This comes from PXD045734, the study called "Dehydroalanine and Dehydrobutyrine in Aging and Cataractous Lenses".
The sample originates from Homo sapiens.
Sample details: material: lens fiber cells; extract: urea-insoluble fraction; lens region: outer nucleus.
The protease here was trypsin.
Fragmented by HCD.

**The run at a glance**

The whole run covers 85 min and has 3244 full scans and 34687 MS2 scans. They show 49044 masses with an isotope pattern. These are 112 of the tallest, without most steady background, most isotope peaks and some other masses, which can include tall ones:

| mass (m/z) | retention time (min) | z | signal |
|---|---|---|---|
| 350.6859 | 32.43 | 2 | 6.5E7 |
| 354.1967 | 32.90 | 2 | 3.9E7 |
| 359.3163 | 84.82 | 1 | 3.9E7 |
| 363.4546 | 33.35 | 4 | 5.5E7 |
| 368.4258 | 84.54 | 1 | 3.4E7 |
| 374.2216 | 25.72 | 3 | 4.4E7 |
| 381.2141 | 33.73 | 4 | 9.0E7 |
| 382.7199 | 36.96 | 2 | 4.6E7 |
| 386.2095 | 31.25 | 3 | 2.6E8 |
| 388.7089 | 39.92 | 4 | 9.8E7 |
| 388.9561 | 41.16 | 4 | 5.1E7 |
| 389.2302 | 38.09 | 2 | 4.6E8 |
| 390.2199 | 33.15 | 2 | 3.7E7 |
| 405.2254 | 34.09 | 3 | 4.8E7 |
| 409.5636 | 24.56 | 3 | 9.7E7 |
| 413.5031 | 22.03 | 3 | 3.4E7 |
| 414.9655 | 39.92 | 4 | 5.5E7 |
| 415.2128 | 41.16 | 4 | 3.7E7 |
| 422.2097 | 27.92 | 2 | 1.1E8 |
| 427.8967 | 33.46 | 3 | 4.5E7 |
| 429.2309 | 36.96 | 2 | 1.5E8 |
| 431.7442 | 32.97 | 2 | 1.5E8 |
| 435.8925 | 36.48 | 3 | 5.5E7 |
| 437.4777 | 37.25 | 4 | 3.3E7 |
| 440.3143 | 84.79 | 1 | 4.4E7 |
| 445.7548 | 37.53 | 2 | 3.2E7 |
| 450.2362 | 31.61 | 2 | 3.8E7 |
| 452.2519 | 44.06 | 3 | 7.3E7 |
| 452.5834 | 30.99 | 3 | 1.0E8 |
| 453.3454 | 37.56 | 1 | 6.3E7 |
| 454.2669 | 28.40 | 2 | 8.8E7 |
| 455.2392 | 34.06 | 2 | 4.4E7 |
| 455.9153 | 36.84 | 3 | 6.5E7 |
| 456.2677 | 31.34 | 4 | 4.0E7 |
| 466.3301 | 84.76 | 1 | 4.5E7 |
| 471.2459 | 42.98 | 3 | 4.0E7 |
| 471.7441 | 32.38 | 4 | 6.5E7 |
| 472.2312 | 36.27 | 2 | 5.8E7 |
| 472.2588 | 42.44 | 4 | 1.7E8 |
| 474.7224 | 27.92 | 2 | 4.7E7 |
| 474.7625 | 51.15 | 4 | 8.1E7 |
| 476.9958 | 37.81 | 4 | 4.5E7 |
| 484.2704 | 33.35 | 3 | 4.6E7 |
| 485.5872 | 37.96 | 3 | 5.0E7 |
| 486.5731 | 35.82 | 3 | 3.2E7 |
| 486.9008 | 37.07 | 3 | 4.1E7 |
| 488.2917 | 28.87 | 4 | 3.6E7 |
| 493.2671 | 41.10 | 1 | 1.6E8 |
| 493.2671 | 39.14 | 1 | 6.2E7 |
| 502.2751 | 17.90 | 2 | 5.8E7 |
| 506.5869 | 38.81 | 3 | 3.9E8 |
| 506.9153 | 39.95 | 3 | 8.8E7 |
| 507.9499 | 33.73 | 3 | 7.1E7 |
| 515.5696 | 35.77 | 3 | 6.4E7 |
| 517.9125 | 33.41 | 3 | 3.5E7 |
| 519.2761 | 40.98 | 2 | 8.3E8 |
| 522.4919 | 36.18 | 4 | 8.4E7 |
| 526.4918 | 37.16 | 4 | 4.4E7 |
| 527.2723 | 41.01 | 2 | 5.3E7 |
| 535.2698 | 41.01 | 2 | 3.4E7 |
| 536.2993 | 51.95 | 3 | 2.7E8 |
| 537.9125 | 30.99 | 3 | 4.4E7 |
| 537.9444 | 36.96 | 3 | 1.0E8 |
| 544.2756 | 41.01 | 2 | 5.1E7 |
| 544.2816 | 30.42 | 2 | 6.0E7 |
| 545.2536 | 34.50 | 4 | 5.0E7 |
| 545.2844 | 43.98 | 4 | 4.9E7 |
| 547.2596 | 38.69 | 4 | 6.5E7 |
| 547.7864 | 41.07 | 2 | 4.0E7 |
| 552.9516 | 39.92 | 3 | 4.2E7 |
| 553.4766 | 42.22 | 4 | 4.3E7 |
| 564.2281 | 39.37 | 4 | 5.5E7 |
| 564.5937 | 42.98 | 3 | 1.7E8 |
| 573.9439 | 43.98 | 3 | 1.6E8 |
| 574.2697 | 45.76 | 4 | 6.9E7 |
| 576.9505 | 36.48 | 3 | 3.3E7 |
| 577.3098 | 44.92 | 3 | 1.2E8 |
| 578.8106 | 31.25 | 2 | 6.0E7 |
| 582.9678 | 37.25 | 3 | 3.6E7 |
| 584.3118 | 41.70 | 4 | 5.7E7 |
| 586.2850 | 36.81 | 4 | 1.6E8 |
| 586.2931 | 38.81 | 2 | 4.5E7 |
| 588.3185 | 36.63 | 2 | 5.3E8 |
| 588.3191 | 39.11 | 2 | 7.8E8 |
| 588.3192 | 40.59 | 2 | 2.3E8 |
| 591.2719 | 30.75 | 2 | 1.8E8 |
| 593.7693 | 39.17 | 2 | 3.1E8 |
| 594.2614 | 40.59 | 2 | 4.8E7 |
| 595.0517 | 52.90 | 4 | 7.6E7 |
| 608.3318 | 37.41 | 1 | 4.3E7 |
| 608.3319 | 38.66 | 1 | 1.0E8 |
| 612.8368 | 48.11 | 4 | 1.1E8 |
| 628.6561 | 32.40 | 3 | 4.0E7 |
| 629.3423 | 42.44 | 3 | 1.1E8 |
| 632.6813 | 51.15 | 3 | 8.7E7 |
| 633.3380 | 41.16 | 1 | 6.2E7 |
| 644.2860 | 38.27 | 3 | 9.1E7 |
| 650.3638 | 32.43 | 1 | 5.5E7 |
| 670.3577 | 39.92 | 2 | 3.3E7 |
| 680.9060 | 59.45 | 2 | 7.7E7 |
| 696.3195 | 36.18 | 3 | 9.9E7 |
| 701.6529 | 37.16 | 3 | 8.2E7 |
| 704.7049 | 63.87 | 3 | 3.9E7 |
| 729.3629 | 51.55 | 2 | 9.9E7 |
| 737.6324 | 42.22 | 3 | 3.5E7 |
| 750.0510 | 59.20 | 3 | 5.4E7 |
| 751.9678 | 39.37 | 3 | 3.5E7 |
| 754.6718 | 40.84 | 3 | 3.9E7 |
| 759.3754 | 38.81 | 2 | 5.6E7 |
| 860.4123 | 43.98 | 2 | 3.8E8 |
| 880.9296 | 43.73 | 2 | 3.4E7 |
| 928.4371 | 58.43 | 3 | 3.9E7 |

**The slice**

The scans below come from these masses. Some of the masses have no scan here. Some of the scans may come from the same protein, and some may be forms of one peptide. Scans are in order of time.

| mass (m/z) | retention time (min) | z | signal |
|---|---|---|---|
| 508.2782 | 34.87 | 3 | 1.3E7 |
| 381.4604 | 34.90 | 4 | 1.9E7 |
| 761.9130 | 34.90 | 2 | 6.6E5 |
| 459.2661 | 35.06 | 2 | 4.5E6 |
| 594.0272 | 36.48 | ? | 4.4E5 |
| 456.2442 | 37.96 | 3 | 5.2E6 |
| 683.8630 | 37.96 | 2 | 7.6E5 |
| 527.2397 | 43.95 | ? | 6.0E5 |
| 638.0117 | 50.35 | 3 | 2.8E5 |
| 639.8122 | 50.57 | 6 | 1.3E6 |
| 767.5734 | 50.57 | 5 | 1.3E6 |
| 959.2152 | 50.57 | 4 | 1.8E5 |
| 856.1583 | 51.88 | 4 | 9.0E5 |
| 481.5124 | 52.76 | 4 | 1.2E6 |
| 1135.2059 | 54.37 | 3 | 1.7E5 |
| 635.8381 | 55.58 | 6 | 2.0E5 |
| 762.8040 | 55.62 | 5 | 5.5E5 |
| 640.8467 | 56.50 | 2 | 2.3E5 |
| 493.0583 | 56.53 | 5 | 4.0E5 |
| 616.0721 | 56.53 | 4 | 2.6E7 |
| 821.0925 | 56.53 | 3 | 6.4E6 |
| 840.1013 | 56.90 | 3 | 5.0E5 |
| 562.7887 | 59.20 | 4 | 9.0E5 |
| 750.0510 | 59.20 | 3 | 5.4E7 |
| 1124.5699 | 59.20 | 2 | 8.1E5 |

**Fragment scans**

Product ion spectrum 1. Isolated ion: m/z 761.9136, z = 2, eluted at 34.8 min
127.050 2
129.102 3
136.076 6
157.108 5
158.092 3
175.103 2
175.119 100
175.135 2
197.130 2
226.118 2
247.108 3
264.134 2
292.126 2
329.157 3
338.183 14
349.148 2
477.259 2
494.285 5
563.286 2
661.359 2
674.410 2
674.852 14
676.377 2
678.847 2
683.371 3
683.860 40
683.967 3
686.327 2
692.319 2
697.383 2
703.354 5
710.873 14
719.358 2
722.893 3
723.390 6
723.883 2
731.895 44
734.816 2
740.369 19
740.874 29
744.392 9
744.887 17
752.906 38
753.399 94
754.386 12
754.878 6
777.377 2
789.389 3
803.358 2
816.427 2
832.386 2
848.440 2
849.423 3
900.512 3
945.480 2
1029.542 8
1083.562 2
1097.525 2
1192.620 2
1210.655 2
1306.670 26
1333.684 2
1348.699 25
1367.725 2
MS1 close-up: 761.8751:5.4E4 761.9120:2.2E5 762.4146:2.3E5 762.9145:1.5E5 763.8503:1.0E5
First choice: QYLLRPQ(+0.98)EYRR (fairly confident)
Protein: Gamma-crystallin C (CRYGC, P07315)
Explained peaks: 136.076 Y immonium | 157.108 y1-H2O | 158.092 y1-NH3 | 175.119 y1 | 264.134 a2 | 292.126 b2 | 477.259 y3-NH3 | 494.285 y3 | 674.410 b5 | 674.852 b10++ | 752.906 precursor-H2O++ | 753.399 precursor-NH3++ | 832.386 y6-NH3 | 849.423 y6 | 1029.542 b8 | 1192.620 b9 | 1348.699 b10

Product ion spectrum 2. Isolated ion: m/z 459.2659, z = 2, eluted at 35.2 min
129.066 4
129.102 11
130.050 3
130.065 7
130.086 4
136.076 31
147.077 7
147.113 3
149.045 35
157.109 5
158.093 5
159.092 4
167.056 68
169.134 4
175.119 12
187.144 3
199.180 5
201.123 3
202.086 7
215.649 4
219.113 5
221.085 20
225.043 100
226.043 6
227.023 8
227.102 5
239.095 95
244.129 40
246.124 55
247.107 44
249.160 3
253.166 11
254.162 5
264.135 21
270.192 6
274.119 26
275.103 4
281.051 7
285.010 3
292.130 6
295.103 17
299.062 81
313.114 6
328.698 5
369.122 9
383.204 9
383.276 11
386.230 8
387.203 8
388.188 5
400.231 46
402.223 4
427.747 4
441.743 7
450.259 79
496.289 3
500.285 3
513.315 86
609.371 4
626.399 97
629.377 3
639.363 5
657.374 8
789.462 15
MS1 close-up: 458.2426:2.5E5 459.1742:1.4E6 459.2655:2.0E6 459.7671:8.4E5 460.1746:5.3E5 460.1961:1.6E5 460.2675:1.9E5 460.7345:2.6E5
First choice: QYLLRPQ (confident)
Protein: Gamma-crystallin C (CRYGC, P07315)
Explained peaks: 129.066 y1-H2O | 130.050 y1-NH3 | 136.076 Y immonium | 147.077 y1 | 227.102 y2-NH3 | 244.129 y2 | 254.162 int(RP) | 264.135 a2 | 270.192 int(LR) | 274.119 b2-H2O | 275.103 b2-NH3 | 292.130 b2 | 328.698 b5-H2O++ | 383.204 y3-NH3 | 383.276 int(LLR) | 386.230 b6++ | 387.203 b3-H2O | 388.188 b3-NH3 | 400.231 y3 | 450.259 precursor-H2O++ | 496.289 y4-NH3 | 500.285 b4-H2O | 513.315 y4 | 609.371 y5-NH3 | 626.399 y5 | 657.374 b5-NH3 | 789.462 y6

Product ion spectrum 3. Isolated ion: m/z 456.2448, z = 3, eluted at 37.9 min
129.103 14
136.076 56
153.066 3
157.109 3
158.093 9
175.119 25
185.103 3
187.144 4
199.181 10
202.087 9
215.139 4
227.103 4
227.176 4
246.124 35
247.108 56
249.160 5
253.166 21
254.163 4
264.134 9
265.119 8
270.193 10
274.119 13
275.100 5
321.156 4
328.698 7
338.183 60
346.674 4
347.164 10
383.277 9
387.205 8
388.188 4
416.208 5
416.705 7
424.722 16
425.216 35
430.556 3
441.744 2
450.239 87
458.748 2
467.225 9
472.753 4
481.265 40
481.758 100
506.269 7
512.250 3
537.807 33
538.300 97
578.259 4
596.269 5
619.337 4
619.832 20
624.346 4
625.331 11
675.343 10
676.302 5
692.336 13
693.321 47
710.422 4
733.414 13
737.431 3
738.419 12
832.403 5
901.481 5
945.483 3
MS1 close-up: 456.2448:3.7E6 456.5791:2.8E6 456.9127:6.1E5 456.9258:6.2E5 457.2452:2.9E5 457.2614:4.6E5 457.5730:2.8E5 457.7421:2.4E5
Relative to scan 1, this peptide measures about 156.10 Da lighter. Shared peaks include that scan's y1. Moved by the same mass: that scan's y3 to 338.183 (y2 here), y6 to 693.321 (y5 here).
First choice: QYLLRPQ(+0.98)EYR (confident)
Protein: Gamma-crystallin C (CRYGC, P07315)
Explained peaks: 136.076 Y immonium | 157.109 y1-H2O | 158.093 y1-NH3 | 175.119 y1 | 199.181 int(LL-CO) | 227.103 int(PQ(+0.98)) | 227.176 int(LL) | 254.163 int(RP) | 264.134 a2 | 270.193 int(LR) | 274.119 b2-H2O | 275.100 b2-NH3 | 321.156 y2-NH3 | 328.698 b5-H2O++ | 338.183 y2 | 347.164 y5++ | 383.277 int(LLR) | 387.205 b3-H2O | 388.188 b3-NH3 | 416.208 y6-H2O++ | 416.705 y6-NH3++ | 425.216 y6++ | 441.744 b7-H2O++ | 450.239 precursor-H2O+++ | 467.225 y3 | 472.753 y7-H2O++ | 481.758 y7++ | 506.269 b8-H2O++ | 512.250 int(RPQ(+0.98)E) | 538.300 y8++ | 578.259 y4-H2O | 596.269 y4 | 619.832 y9++ | 676.302 y5-NH3 | 693.321 y5 | 832.403 y6-NH3 | 945.483 y7-NH3

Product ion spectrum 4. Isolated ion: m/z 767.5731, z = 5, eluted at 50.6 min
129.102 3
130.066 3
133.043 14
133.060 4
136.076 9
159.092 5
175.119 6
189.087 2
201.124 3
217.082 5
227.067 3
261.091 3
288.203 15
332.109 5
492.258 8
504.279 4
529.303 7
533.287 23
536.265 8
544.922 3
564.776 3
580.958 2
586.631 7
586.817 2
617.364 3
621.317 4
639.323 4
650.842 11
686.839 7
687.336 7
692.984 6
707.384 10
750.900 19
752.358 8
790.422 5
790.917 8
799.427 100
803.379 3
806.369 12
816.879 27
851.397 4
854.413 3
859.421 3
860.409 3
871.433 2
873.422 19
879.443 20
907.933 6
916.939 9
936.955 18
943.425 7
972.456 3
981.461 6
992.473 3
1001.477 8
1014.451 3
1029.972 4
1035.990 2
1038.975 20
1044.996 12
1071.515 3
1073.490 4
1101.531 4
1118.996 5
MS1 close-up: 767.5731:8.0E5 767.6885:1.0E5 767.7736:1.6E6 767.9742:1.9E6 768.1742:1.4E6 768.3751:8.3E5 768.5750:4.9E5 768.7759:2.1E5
First choice: LYEREDHKGLMMELSEDC(+57.02)PSIQDRFHLSEIR (confident)
Protein: Gamma-crystallin C (CRYGC, P07315)
Explained peaks: 133.043 C(cam) immonium | 136.076 Y immonium | 175.119 y1 | 189.087 int(SE-CO) | 201.124 int(LS) | 217.082 int(SE) | 261.091 int(ME) | 288.203 y2 | 332.109 int(SED) | 504.279 y4 | 529.303 y8++ | 533.287 y13+++ | 536.265 b8++ | 544.922 b13+++ | 564.776 b9++ | 586.631 y14+++ | 586.817 y9++ | 617.364 y5 | 621.317 b10++ | 650.842 y10++ | 686.839 b11++ | 687.336 b11++ isotope | 692.984 b17+++ | 707.384 y11++ | 750.900 y12++ | 752.358 b12++ | 790.422 y13-H2O++ | 790.917 y13-NH3++ | 799.427 y13++ | 806.369 b6 | 816.879 b13++ | 873.422 b14++ | 879.443 y14++ | 907.933 b15-H2O++ | 916.939 b15++ | 936.955 y15++ | 943.425 b7 | 972.456 b16-H2O++ | 981.461 b16++ | 992.473 y16-H2O++ | 1001.477 y16++ | 1029.972 b17-H2O++ | 1035.990 y17-H2O++ | 1038.975 b17++ | 1044.996 y17++ | 1071.515 b8 | 1101.531 y18++ | 1118.996 b18++

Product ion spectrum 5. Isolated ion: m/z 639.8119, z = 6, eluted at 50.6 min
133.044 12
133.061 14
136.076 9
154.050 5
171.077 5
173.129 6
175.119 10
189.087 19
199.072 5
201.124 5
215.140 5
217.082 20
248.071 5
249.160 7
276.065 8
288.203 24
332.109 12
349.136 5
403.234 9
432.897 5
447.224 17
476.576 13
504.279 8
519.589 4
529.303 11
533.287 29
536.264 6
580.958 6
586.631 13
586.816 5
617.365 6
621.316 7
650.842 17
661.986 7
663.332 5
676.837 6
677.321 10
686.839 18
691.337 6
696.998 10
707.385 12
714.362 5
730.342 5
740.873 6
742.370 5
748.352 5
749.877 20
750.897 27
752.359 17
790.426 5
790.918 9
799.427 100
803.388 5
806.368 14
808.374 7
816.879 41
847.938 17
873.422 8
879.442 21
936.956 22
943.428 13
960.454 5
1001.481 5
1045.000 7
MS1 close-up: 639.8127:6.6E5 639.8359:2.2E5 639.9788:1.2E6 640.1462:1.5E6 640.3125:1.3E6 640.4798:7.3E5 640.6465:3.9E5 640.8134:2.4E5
The same neutral mass as scan 4, at another charge and at about the same time. The peaks in common include scan 4's y12++, y13++, y13+++, y14++, y14+++, y15++, y16++ and y17++.
First choice: LYEREDHKGLMMELSEDC(+57.02)PSIQDRFHLSEIR (confident)
Protein: Gamma-crystallin C (CRYGC, P07315)
Explained peaks: 133.044 C(cam) immonium | 136.076 Y immonium | 173.129 int(LS-CO) | 175.119 y1 | 189.087 int(SE-CO) | 199.072 int(SE-H2O) | 201.124 int(LS) | 217.082 int(SE) | 248.071 int(DC(+57.02)-CO) | 249.160 a2 | 276.065 int(DC(+57.02)) | 288.203 y2 | 332.109 int(SED) | 504.279 y4 | 529.303 y8++ | 533.287 y13+++ | 536.264 b8++ | 586.631 y14+++ | 586.816 y9++ | 617.365 y5 | 621.316 b10++ | 650.842 y10++ | 686.839 b11++ | 691.337 b5 | 696.998 y17+++ | 707.385 y11++ | 750.897 y12++ | 752.359 b12++ | 790.426 y13-H2O++ | 790.918 y13-NH3++ | 799.427 y13++ | 806.368 b6 | 808.374 b13-NH3++ | 816.879 b13++ | 873.422 b14++ | 879.442 y14++ | 936.956 y15++ | 943.428 b7 | 1001.481 y16++ | 1045.000 y17++

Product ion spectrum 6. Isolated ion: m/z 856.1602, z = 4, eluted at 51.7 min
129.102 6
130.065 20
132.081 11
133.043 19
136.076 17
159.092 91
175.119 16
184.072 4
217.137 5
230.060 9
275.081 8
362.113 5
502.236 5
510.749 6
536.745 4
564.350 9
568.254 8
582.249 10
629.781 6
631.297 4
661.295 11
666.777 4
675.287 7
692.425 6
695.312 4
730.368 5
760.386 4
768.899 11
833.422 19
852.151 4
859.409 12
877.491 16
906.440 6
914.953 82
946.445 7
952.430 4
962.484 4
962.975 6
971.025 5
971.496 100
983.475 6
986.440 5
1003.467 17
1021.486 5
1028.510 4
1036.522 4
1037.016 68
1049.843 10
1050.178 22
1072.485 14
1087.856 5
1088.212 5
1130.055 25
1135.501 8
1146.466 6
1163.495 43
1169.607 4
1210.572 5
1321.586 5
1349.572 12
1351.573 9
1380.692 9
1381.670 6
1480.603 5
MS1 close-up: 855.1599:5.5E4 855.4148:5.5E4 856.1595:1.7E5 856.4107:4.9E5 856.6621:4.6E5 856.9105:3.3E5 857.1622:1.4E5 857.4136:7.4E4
First choice: C(+57.02)NSIRVESGC(+57.02)WMLYERPNYQ(+0.98)GQQYLLR (tentative) / C(+57.02)NSIRVESGC(+57.02)WMLYERPN(+0.98)YQGQQYLLR (doubtful)
The site of the modification is ambiguous.
Protein: Gamma-crystallin C (CRYGC, P07315)
Explained peaks under the best match: 133.043 a1 | 136.076 Y immonium | 159.092 W immonium | 175.119 y1 | 275.081 b2 | 362.113 b3 | 502.236 b9++ | 564.350 y4 | 582.249 b10++ | 631.297 b5 | 666.777 b11-NH3++ | 675.287 b11++ | 730.368 b6 | 760.386 y12-NH3++ | 768.899 y12++ | 833.422 y13++ | 859.409 b7 | 877.491 y7 | 906.440 y14-NH3++ | 914.953 y14++ | 946.445 b8 | 962.484 y15-H2O++ | 962.975 y15-NH3++ | 971.496 y15++ | 986.440 b9-NH3 | 1003.467 b9 | 1028.510 y16-NH3++ | 1037.016 y16++ | 1049.843 y25+++ | 1050.178 y25+++ isotope | 1087.856 y26+++ | 1130.055 y17++ | 1135.501 a10 | 1146.466 b10-NH3 | 1163.495 b10 | 1321.586 a11 | 1349.572 b11 | 1380.692 y11 | 1480.603 b12

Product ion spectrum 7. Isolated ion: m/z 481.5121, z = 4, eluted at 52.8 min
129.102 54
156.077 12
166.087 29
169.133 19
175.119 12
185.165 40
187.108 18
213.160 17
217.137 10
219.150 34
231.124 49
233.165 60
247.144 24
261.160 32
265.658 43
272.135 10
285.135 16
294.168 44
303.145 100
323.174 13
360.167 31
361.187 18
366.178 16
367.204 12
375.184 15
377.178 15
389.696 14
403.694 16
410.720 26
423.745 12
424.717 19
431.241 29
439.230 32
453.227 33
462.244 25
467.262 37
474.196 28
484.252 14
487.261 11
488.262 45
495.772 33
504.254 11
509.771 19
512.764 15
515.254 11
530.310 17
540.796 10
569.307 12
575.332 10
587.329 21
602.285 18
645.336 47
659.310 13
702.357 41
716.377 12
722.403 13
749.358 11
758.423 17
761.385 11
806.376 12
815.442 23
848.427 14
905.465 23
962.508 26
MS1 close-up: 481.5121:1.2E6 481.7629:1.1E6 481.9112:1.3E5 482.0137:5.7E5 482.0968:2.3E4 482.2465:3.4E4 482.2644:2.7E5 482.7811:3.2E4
First choice: EIIQDVTLHDLDVANAR at M+1 (doubtful)
Explained peaks: 175.119 y1 | 265.658 y5++ | 323.174 y6++ | 431.241 y4 | 467.262 b4-NH3 | 530.310 y5 | 645.336 y6 | 758.423 y7

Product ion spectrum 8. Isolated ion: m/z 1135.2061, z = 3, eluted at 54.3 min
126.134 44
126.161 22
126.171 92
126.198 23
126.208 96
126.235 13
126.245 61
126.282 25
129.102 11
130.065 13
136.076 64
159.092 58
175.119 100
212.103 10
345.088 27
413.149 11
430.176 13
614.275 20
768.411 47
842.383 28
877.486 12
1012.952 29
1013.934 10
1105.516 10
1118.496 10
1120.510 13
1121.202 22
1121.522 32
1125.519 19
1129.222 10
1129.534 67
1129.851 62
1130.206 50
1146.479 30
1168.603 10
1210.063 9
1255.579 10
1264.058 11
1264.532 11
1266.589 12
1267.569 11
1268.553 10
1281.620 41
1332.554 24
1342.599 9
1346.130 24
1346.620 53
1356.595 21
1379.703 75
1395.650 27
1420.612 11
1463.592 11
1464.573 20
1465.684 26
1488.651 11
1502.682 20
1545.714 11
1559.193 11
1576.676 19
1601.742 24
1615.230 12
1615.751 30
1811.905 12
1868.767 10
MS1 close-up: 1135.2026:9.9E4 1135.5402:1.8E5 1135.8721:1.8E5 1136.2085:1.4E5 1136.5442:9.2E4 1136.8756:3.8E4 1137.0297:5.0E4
First choice: C(+57.02)N(-17.03)SIRVESGC(+57.02)WMLYERPNYQGQQYLLR (leaning)
Protein: Gamma-crystallin C (CRYGC, P07315), if the peptide is right
Explained peaks: 136.076 Y immonium | 159.092 W immonium | 175.119 y1 | 212.103 int(PN) | 345.088 b3 | 614.275 b5 | 768.411 y12++ | 842.383 b7 | 877.486 y7 | 1012.952 b16++ | 1118.496 b18++ | 1129.534 precursor-NH3+++ | 1146.479 b10 | 1168.603 y9 | 1264.058 b20++ | 1281.620 y20++ | 1332.554 b11 | 1346.130 y21++ | 1356.595 b22++ | 1379.703 y11 | 1395.650 y22++ | 1420.612 b23++ | 1463.592 b12 | 1576.676 b13 | 1615.230 b26++ | 1868.767 b15

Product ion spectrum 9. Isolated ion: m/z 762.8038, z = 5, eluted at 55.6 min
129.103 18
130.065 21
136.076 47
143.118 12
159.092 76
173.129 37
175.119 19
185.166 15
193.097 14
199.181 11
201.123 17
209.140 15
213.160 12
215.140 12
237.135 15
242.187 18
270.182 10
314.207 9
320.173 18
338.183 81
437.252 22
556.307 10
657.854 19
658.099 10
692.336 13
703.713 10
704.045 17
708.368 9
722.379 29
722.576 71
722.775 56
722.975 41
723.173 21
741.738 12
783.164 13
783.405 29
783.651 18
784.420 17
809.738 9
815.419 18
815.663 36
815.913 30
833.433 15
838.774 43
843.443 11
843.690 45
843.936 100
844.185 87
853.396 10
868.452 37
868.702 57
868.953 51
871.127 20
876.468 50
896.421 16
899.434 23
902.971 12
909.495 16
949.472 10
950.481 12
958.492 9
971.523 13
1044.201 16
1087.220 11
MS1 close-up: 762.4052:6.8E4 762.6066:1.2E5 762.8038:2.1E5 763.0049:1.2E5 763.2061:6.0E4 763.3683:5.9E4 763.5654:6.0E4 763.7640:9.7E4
First choice: SLHVLEGC(+57.02)WVLYELPNYRGRQYLLRPQEYR at M+2 (fairly confident)
Protein: Gamma-crystallin C (CRYGC, P07315)
Explained peaks: 136.076 Y immonium | 159.092 W immonium | 173.129 a2 | 175.119 y1 | 201.123 b2 | 320.173 b3-H2O | 338.183 b3 | 437.252 b4 | 692.336 y5 | 703.713 y16+++ | 704.045 y16+++ isotope | 722.379 y28^5 | 722.576 y28^5 isotope | 722.775 y28^5 2nd isotope | 722.975 y28^5 3rd isotope | 784.420 y18+++ | 838.774 y19+++ | 876.468 y20+++ | 896.421 b8 | 909.495 y21+++ | 971.523 y22+++

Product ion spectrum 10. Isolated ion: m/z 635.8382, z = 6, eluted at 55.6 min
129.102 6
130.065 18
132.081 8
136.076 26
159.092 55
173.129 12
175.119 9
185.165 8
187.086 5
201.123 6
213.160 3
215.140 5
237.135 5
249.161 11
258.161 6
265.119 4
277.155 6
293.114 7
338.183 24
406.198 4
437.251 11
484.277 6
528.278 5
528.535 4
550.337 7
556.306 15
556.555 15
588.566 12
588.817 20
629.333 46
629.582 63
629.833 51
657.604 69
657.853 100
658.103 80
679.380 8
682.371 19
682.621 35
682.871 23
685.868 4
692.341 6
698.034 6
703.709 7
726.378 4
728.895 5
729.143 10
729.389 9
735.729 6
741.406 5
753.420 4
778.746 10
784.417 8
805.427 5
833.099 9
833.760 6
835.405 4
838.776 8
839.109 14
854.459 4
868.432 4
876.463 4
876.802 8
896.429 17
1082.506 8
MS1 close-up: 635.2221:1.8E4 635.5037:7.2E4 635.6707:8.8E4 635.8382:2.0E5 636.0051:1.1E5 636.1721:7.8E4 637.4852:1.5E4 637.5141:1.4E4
First choice: SLHVLEGC(+57.02)WVLYELPNYRGRQYLLRPQEYR at M+2 (fairly confident)
Protein: Gamma-crystallin C (CRYGC, P07315)
Explained peaks: 136.076 Y immonium | 159.092 W immonium | 173.129 a2 | 175.119 y1 | 201.123 b2 | 338.183 b3 | 406.198 int(LYE) | 437.251 b4 | 550.337 b5 | 679.380 b6 | 692.341 y5 | 703.709 y16+++ | 741.406 y17+++ | 784.417 y18+++ | 838.776 y19+++ | 839.109 y19+++ isotope | 868.432 a8 | 876.463 y20+++ | 876.802 y20+++ isotope | 896.429 b8 | 1082.506 b9

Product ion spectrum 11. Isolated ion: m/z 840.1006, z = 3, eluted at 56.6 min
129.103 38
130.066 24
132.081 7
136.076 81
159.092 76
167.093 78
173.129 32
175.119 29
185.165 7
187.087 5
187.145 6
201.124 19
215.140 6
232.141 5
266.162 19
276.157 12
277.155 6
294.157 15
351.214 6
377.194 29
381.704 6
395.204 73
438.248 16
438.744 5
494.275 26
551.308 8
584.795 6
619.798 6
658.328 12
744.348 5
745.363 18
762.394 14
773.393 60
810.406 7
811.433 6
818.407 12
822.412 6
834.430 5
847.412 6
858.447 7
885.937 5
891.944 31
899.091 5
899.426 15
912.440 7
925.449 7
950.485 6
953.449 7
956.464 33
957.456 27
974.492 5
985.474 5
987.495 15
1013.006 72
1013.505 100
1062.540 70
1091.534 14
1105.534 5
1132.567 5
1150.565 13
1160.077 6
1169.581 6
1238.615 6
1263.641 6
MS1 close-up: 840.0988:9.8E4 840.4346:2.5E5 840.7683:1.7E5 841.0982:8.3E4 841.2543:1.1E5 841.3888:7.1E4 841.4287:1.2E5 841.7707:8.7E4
First choice: SLH(+57.02)VLEGC(+57.02)WVLYELPNYRGR (leaning) / (+57.02)-SLHVLEGC(+57.02)WVLYELPNYRGR (doubtful)
The site of the modification is ambiguous.
Protein: Gamma-crystallin C (CRYGC, P07315)
Explained peaks under the best match: 136.076 Y immonium | 159.092 W immonium | 173.129 a2 | 175.119 y1 | 201.124 b2 | 232.141 y2 | 266.162 int(H(+57.02)V-CO) | 276.157 y4++ | 277.155 int(LY) | 294.157 int(H(+57.02)V) | 377.194 b3-H2O | 381.704 y6++ | 395.204 b3 | 438.248 y7++ | 494.275 b4 | 551.308 y4 | 619.798 b10++ | 762.394 y6 | 773.393 y18+++ | 822.412 b13++ | 834.430 precursor-NH3+++ | 858.447 y7-NH3 | 891.944 y14++ | 953.449 b8 | 956.464 y15++ | 987.495 y8-NH3 | 1013.006 y16++ | 1013.505 y16++ isotope | 1062.540 y17++ | 1150.565 y9-NH3 | 1238.615 b10 | 1263.641 y10-NH3

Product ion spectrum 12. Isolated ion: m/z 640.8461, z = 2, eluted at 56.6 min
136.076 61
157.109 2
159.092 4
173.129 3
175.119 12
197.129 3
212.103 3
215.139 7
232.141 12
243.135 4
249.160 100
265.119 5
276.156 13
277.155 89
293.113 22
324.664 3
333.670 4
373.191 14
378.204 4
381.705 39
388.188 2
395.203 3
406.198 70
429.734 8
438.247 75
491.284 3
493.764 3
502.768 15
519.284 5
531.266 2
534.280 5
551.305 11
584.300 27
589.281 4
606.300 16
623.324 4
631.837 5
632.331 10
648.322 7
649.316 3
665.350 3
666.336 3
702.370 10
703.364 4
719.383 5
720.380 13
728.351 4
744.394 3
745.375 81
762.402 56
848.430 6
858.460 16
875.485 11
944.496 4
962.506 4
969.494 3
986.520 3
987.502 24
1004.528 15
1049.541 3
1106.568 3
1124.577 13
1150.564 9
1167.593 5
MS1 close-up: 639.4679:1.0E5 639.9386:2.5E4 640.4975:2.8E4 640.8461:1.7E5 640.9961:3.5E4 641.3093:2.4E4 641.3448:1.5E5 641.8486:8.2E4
First choice: LYELPNYRGR (confident)
Protein: Gamma-crystallin C (CRYGC, P07315)
Explained peaks: 136.076 Y immonium | 157.109 y1-H2O | 175.119 y1 | 212.103 int(PN) | 215.139 int(EL-CO) | 232.141 y2 | 243.135 int(EL) | 249.160 a2 | 265.119 int(YE-CO) | 277.155 b2 | 293.113 int(YE) | 324.664 y5-NH3++ | 373.191 y6-NH3++ | 378.204 a3 | 381.705 y6++ | 388.188 b3-H2O | 406.198 b3 | 429.734 y7-NH3++ | 438.247 y7++ | 491.284 a4 | 493.764 y8-H2O++ | 502.768 y8++ | 519.284 b4 | 531.266 int(PNYR) | 534.280 y4-NH3 | 551.305 y4 | 584.300 y9++ | 631.837 precursor-H2O++ | 632.331 precursor-NH3++ | 648.322 y5-NH3 | 665.350 y5 | 745.375 y6-NH3 | 762.402 y6 | 858.460 y7-NH3 | 875.485 y7 | 986.520 y8-H2O | 987.502 y8-NH3 | 1004.528 y8 | 1049.541 b8 | 1106.568 b9 | 1150.564 y9-NH3 | 1167.593 y9

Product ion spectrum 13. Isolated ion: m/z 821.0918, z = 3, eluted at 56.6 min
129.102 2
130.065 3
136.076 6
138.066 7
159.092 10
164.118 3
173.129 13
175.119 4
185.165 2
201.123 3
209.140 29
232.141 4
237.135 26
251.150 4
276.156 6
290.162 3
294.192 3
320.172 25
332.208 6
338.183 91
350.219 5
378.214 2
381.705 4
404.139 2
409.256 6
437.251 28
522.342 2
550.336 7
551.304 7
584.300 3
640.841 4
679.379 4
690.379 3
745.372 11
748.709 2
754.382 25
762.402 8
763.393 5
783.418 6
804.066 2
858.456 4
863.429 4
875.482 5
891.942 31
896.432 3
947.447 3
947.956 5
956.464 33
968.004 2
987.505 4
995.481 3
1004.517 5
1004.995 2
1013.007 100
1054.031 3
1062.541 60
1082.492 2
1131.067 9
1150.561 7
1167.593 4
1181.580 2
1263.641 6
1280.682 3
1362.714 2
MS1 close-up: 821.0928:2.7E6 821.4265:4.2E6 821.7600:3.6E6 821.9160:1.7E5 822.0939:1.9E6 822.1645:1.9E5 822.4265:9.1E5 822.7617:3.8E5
Against scan 12, the neutral mass is about 1180.58 Da heavier. Recurring here: scan 12's y1, y2, y4, y6, y6++, y7, y9 and y9++.
First choice: SLHVLEGC(+57.02)WVLYELPNYRGR (confident)
Protein: Gamma-crystallin C (CRYGC, P07315)
Explained peaks: 136.076 Y immonium | 159.092 W immonium | 173.129 a2 | 175.119 y1 | 201.123 b2 | 209.140 int(HV-CO) | 232.141 y2 | 237.135 int(HV) | 251.150 int(LH) | 276.156 y4++ | 320.172 b3-H2O | 338.183 b3 | 350.219 int(LHV) | 381.705 y6++ | 404.139 int(GC(+57.02)W) | 409.256 a4 | 437.251 b4 | 522.342 a5 | 550.336 b5 | 551.304 y4 | 584.300 y9++ | 640.841 y10++ | 679.379 b6 | 690.379 y11++ | 745.372 y6-NH3 | 754.382 y18+++ | 762.402 y6 | 783.418 y12++ | 858.456 y7-NH3 | 863.429 y13++ | 875.482 y7 | 891.942 y14++ | 896.432 b8 | 947.956 y15-NH3++ | 956.464 y15++ | 987.505 y8-NH3 | 1013.007 y16++ | 1054.031 y17-NH3++ | 1062.541 y17++ | 1131.067 y18++ | 1150.561 y9-NH3 | 1167.593 y9 | 1181.580 b10 | 1263.641 y10-NH3 | 1280.682 y10 | 1362.714 y11-NH3

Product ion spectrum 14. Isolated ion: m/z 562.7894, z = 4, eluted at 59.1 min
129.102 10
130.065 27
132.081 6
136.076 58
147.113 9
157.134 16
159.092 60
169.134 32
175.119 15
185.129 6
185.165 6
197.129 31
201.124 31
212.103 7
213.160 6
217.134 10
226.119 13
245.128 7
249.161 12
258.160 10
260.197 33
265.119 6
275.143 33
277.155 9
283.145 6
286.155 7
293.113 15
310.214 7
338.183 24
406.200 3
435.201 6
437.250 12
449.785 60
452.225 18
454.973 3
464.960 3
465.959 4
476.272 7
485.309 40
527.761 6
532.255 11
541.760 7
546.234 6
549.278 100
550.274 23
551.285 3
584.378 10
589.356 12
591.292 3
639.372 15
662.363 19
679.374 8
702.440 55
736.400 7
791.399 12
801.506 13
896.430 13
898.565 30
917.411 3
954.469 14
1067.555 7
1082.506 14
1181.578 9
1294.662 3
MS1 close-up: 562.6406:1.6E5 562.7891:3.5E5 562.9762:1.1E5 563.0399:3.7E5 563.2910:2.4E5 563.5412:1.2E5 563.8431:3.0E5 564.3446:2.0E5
Relative to scan 13, the neutral mass is about 213.13 Da lighter. Shared peaks include scan 13's b2, b3, b4, b6, b8, b10 and y1. Shifted by that mass, divided by the ion's charge: scan 13's y6 to 549.278 (y4 here), y6++ to 275.143 (y4++ here), y7 to 662.363 (y5 here), y9 to 954.469 (y7 here), y10 to 1067.555 (y8 here).
First choice: SLHVLEGC(+57.02)WVLYELPNYR (confident)
Protein: Gamma-crystallin C (CRYGC, P07315)
Explained peaks: 136.076 Y immonium | 159.092 W immonium | 175.119 y1 | 185.165 int(VL-CO) | 201.124 b2 | 212.103 int(PN) | 213.160 int(VL) | 249.161 int(LY-CO) | 258.160 int(WV-CO) | 265.119 int(YE-CO) | 275.143 y4++ | 277.155 int(LY) | 286.155 int(WV) | 293.113 int(YE) | 338.183 b3 | 406.200 int(LYE) | 435.201 y3-NH3 | 437.250 b4 | 452.225 y3 | 532.255 y4-NH3 | 541.760 b9++ | 549.278 y4 | 591.292 b10++ | 662.363 y5 | 679.374 b6 | 736.400 b7 | 791.399 y6 | 896.430 b8 | 954.469 y7 | 1067.555 y8 | 1082.506 b9 | 1181.578 b10 | 1294.662 b11

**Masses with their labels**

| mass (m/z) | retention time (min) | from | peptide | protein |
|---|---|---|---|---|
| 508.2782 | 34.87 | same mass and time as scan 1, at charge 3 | QYLLRPQ(+0.98)EYRR | CRYGC |
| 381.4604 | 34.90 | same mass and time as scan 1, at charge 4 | QYLLRPQ(+0.98)EYRR | CRYGC |
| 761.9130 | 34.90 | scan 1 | QYLLRPQ(+0.98)EYRR | CRYGC |
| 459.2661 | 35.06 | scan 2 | QYLLRPQ | CRYGC |
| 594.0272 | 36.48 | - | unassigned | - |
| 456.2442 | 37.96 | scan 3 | QYLLRPQ(+0.98)EYR | CRYGC |
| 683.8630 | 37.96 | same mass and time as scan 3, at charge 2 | QYLLRPQ(+0.98)EYR | CRYGC |
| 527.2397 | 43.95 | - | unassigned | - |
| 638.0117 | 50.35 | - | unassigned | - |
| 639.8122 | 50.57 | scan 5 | LYEREDHKGLMMELSEDC(+57.02)PSIQDRFHLSEIR | CRYGC |
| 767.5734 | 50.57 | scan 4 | LYEREDHKGLMMELSEDC(+57.02)PSIQDRFHLSEIR | CRYGC |
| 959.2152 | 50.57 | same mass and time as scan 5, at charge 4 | LYEREDHKGLMMELSEDC(+57.02)PSIQDRFHLSEIR | CRYGC |
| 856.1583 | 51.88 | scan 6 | C(+57.02)NSIRVESGC(+57.02)WMLYERPNYQ(+0.98)GQQYLLR (site uncertain) | CRYGC |
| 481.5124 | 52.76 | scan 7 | EIIQDVTLHDLDVANAR at M+1 (only a guess) | - |
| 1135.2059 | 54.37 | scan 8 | C(+57.02)N(-17.03)SIRVESGC(+57.02)WMLYERPNYQGQQYLLR (uncertain) | CRYGC, if the peptide is right |
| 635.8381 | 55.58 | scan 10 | SLHVLEGC(+57.02)WVLYELPNYRGRQYLLRPQEYR at M+2 | CRYGC |
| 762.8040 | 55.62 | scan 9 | SLHVLEGC(+57.02)WVLYELPNYRGRQYLLRPQEYR at M+2 | CRYGC |
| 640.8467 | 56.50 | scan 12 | LYELPNYRGR | CRYGC |
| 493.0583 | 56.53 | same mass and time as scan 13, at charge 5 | SLHVLEGC(+57.02)WVLYELPNYRGR | CRYGC |
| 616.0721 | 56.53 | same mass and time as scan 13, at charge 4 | SLHVLEGC(+57.02)WVLYELPNYRGR | CRYGC |
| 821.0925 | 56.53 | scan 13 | SLHVLEGC(+57.02)WVLYELPNYRGR | CRYGC |
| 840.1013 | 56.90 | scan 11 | SLH(+57.02)VLEGC(+57.02)WVLYELPNYRGR (site uncertain) | CRYGC |
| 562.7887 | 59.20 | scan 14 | SLHVLEGC(+57.02)WVLYELPNYR | CRYGC |
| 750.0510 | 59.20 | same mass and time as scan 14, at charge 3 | SLHVLEGC(+57.02)WVLYELPNYR | CRYGC |
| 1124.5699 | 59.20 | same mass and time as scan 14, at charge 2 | SLHVLEGC(+57.02)WVLYELPNYR | CRYGC |

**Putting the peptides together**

- Scans 1, 2, 3, 4, 5, 6, 9, 10, 11, 12, 13 and 14: 9 peptides of Gamma-crystallin C (CRYGC, P07315). These scans cover residues 33-59 and 92-153 of its 174 residues. Scan 8 may belong here too.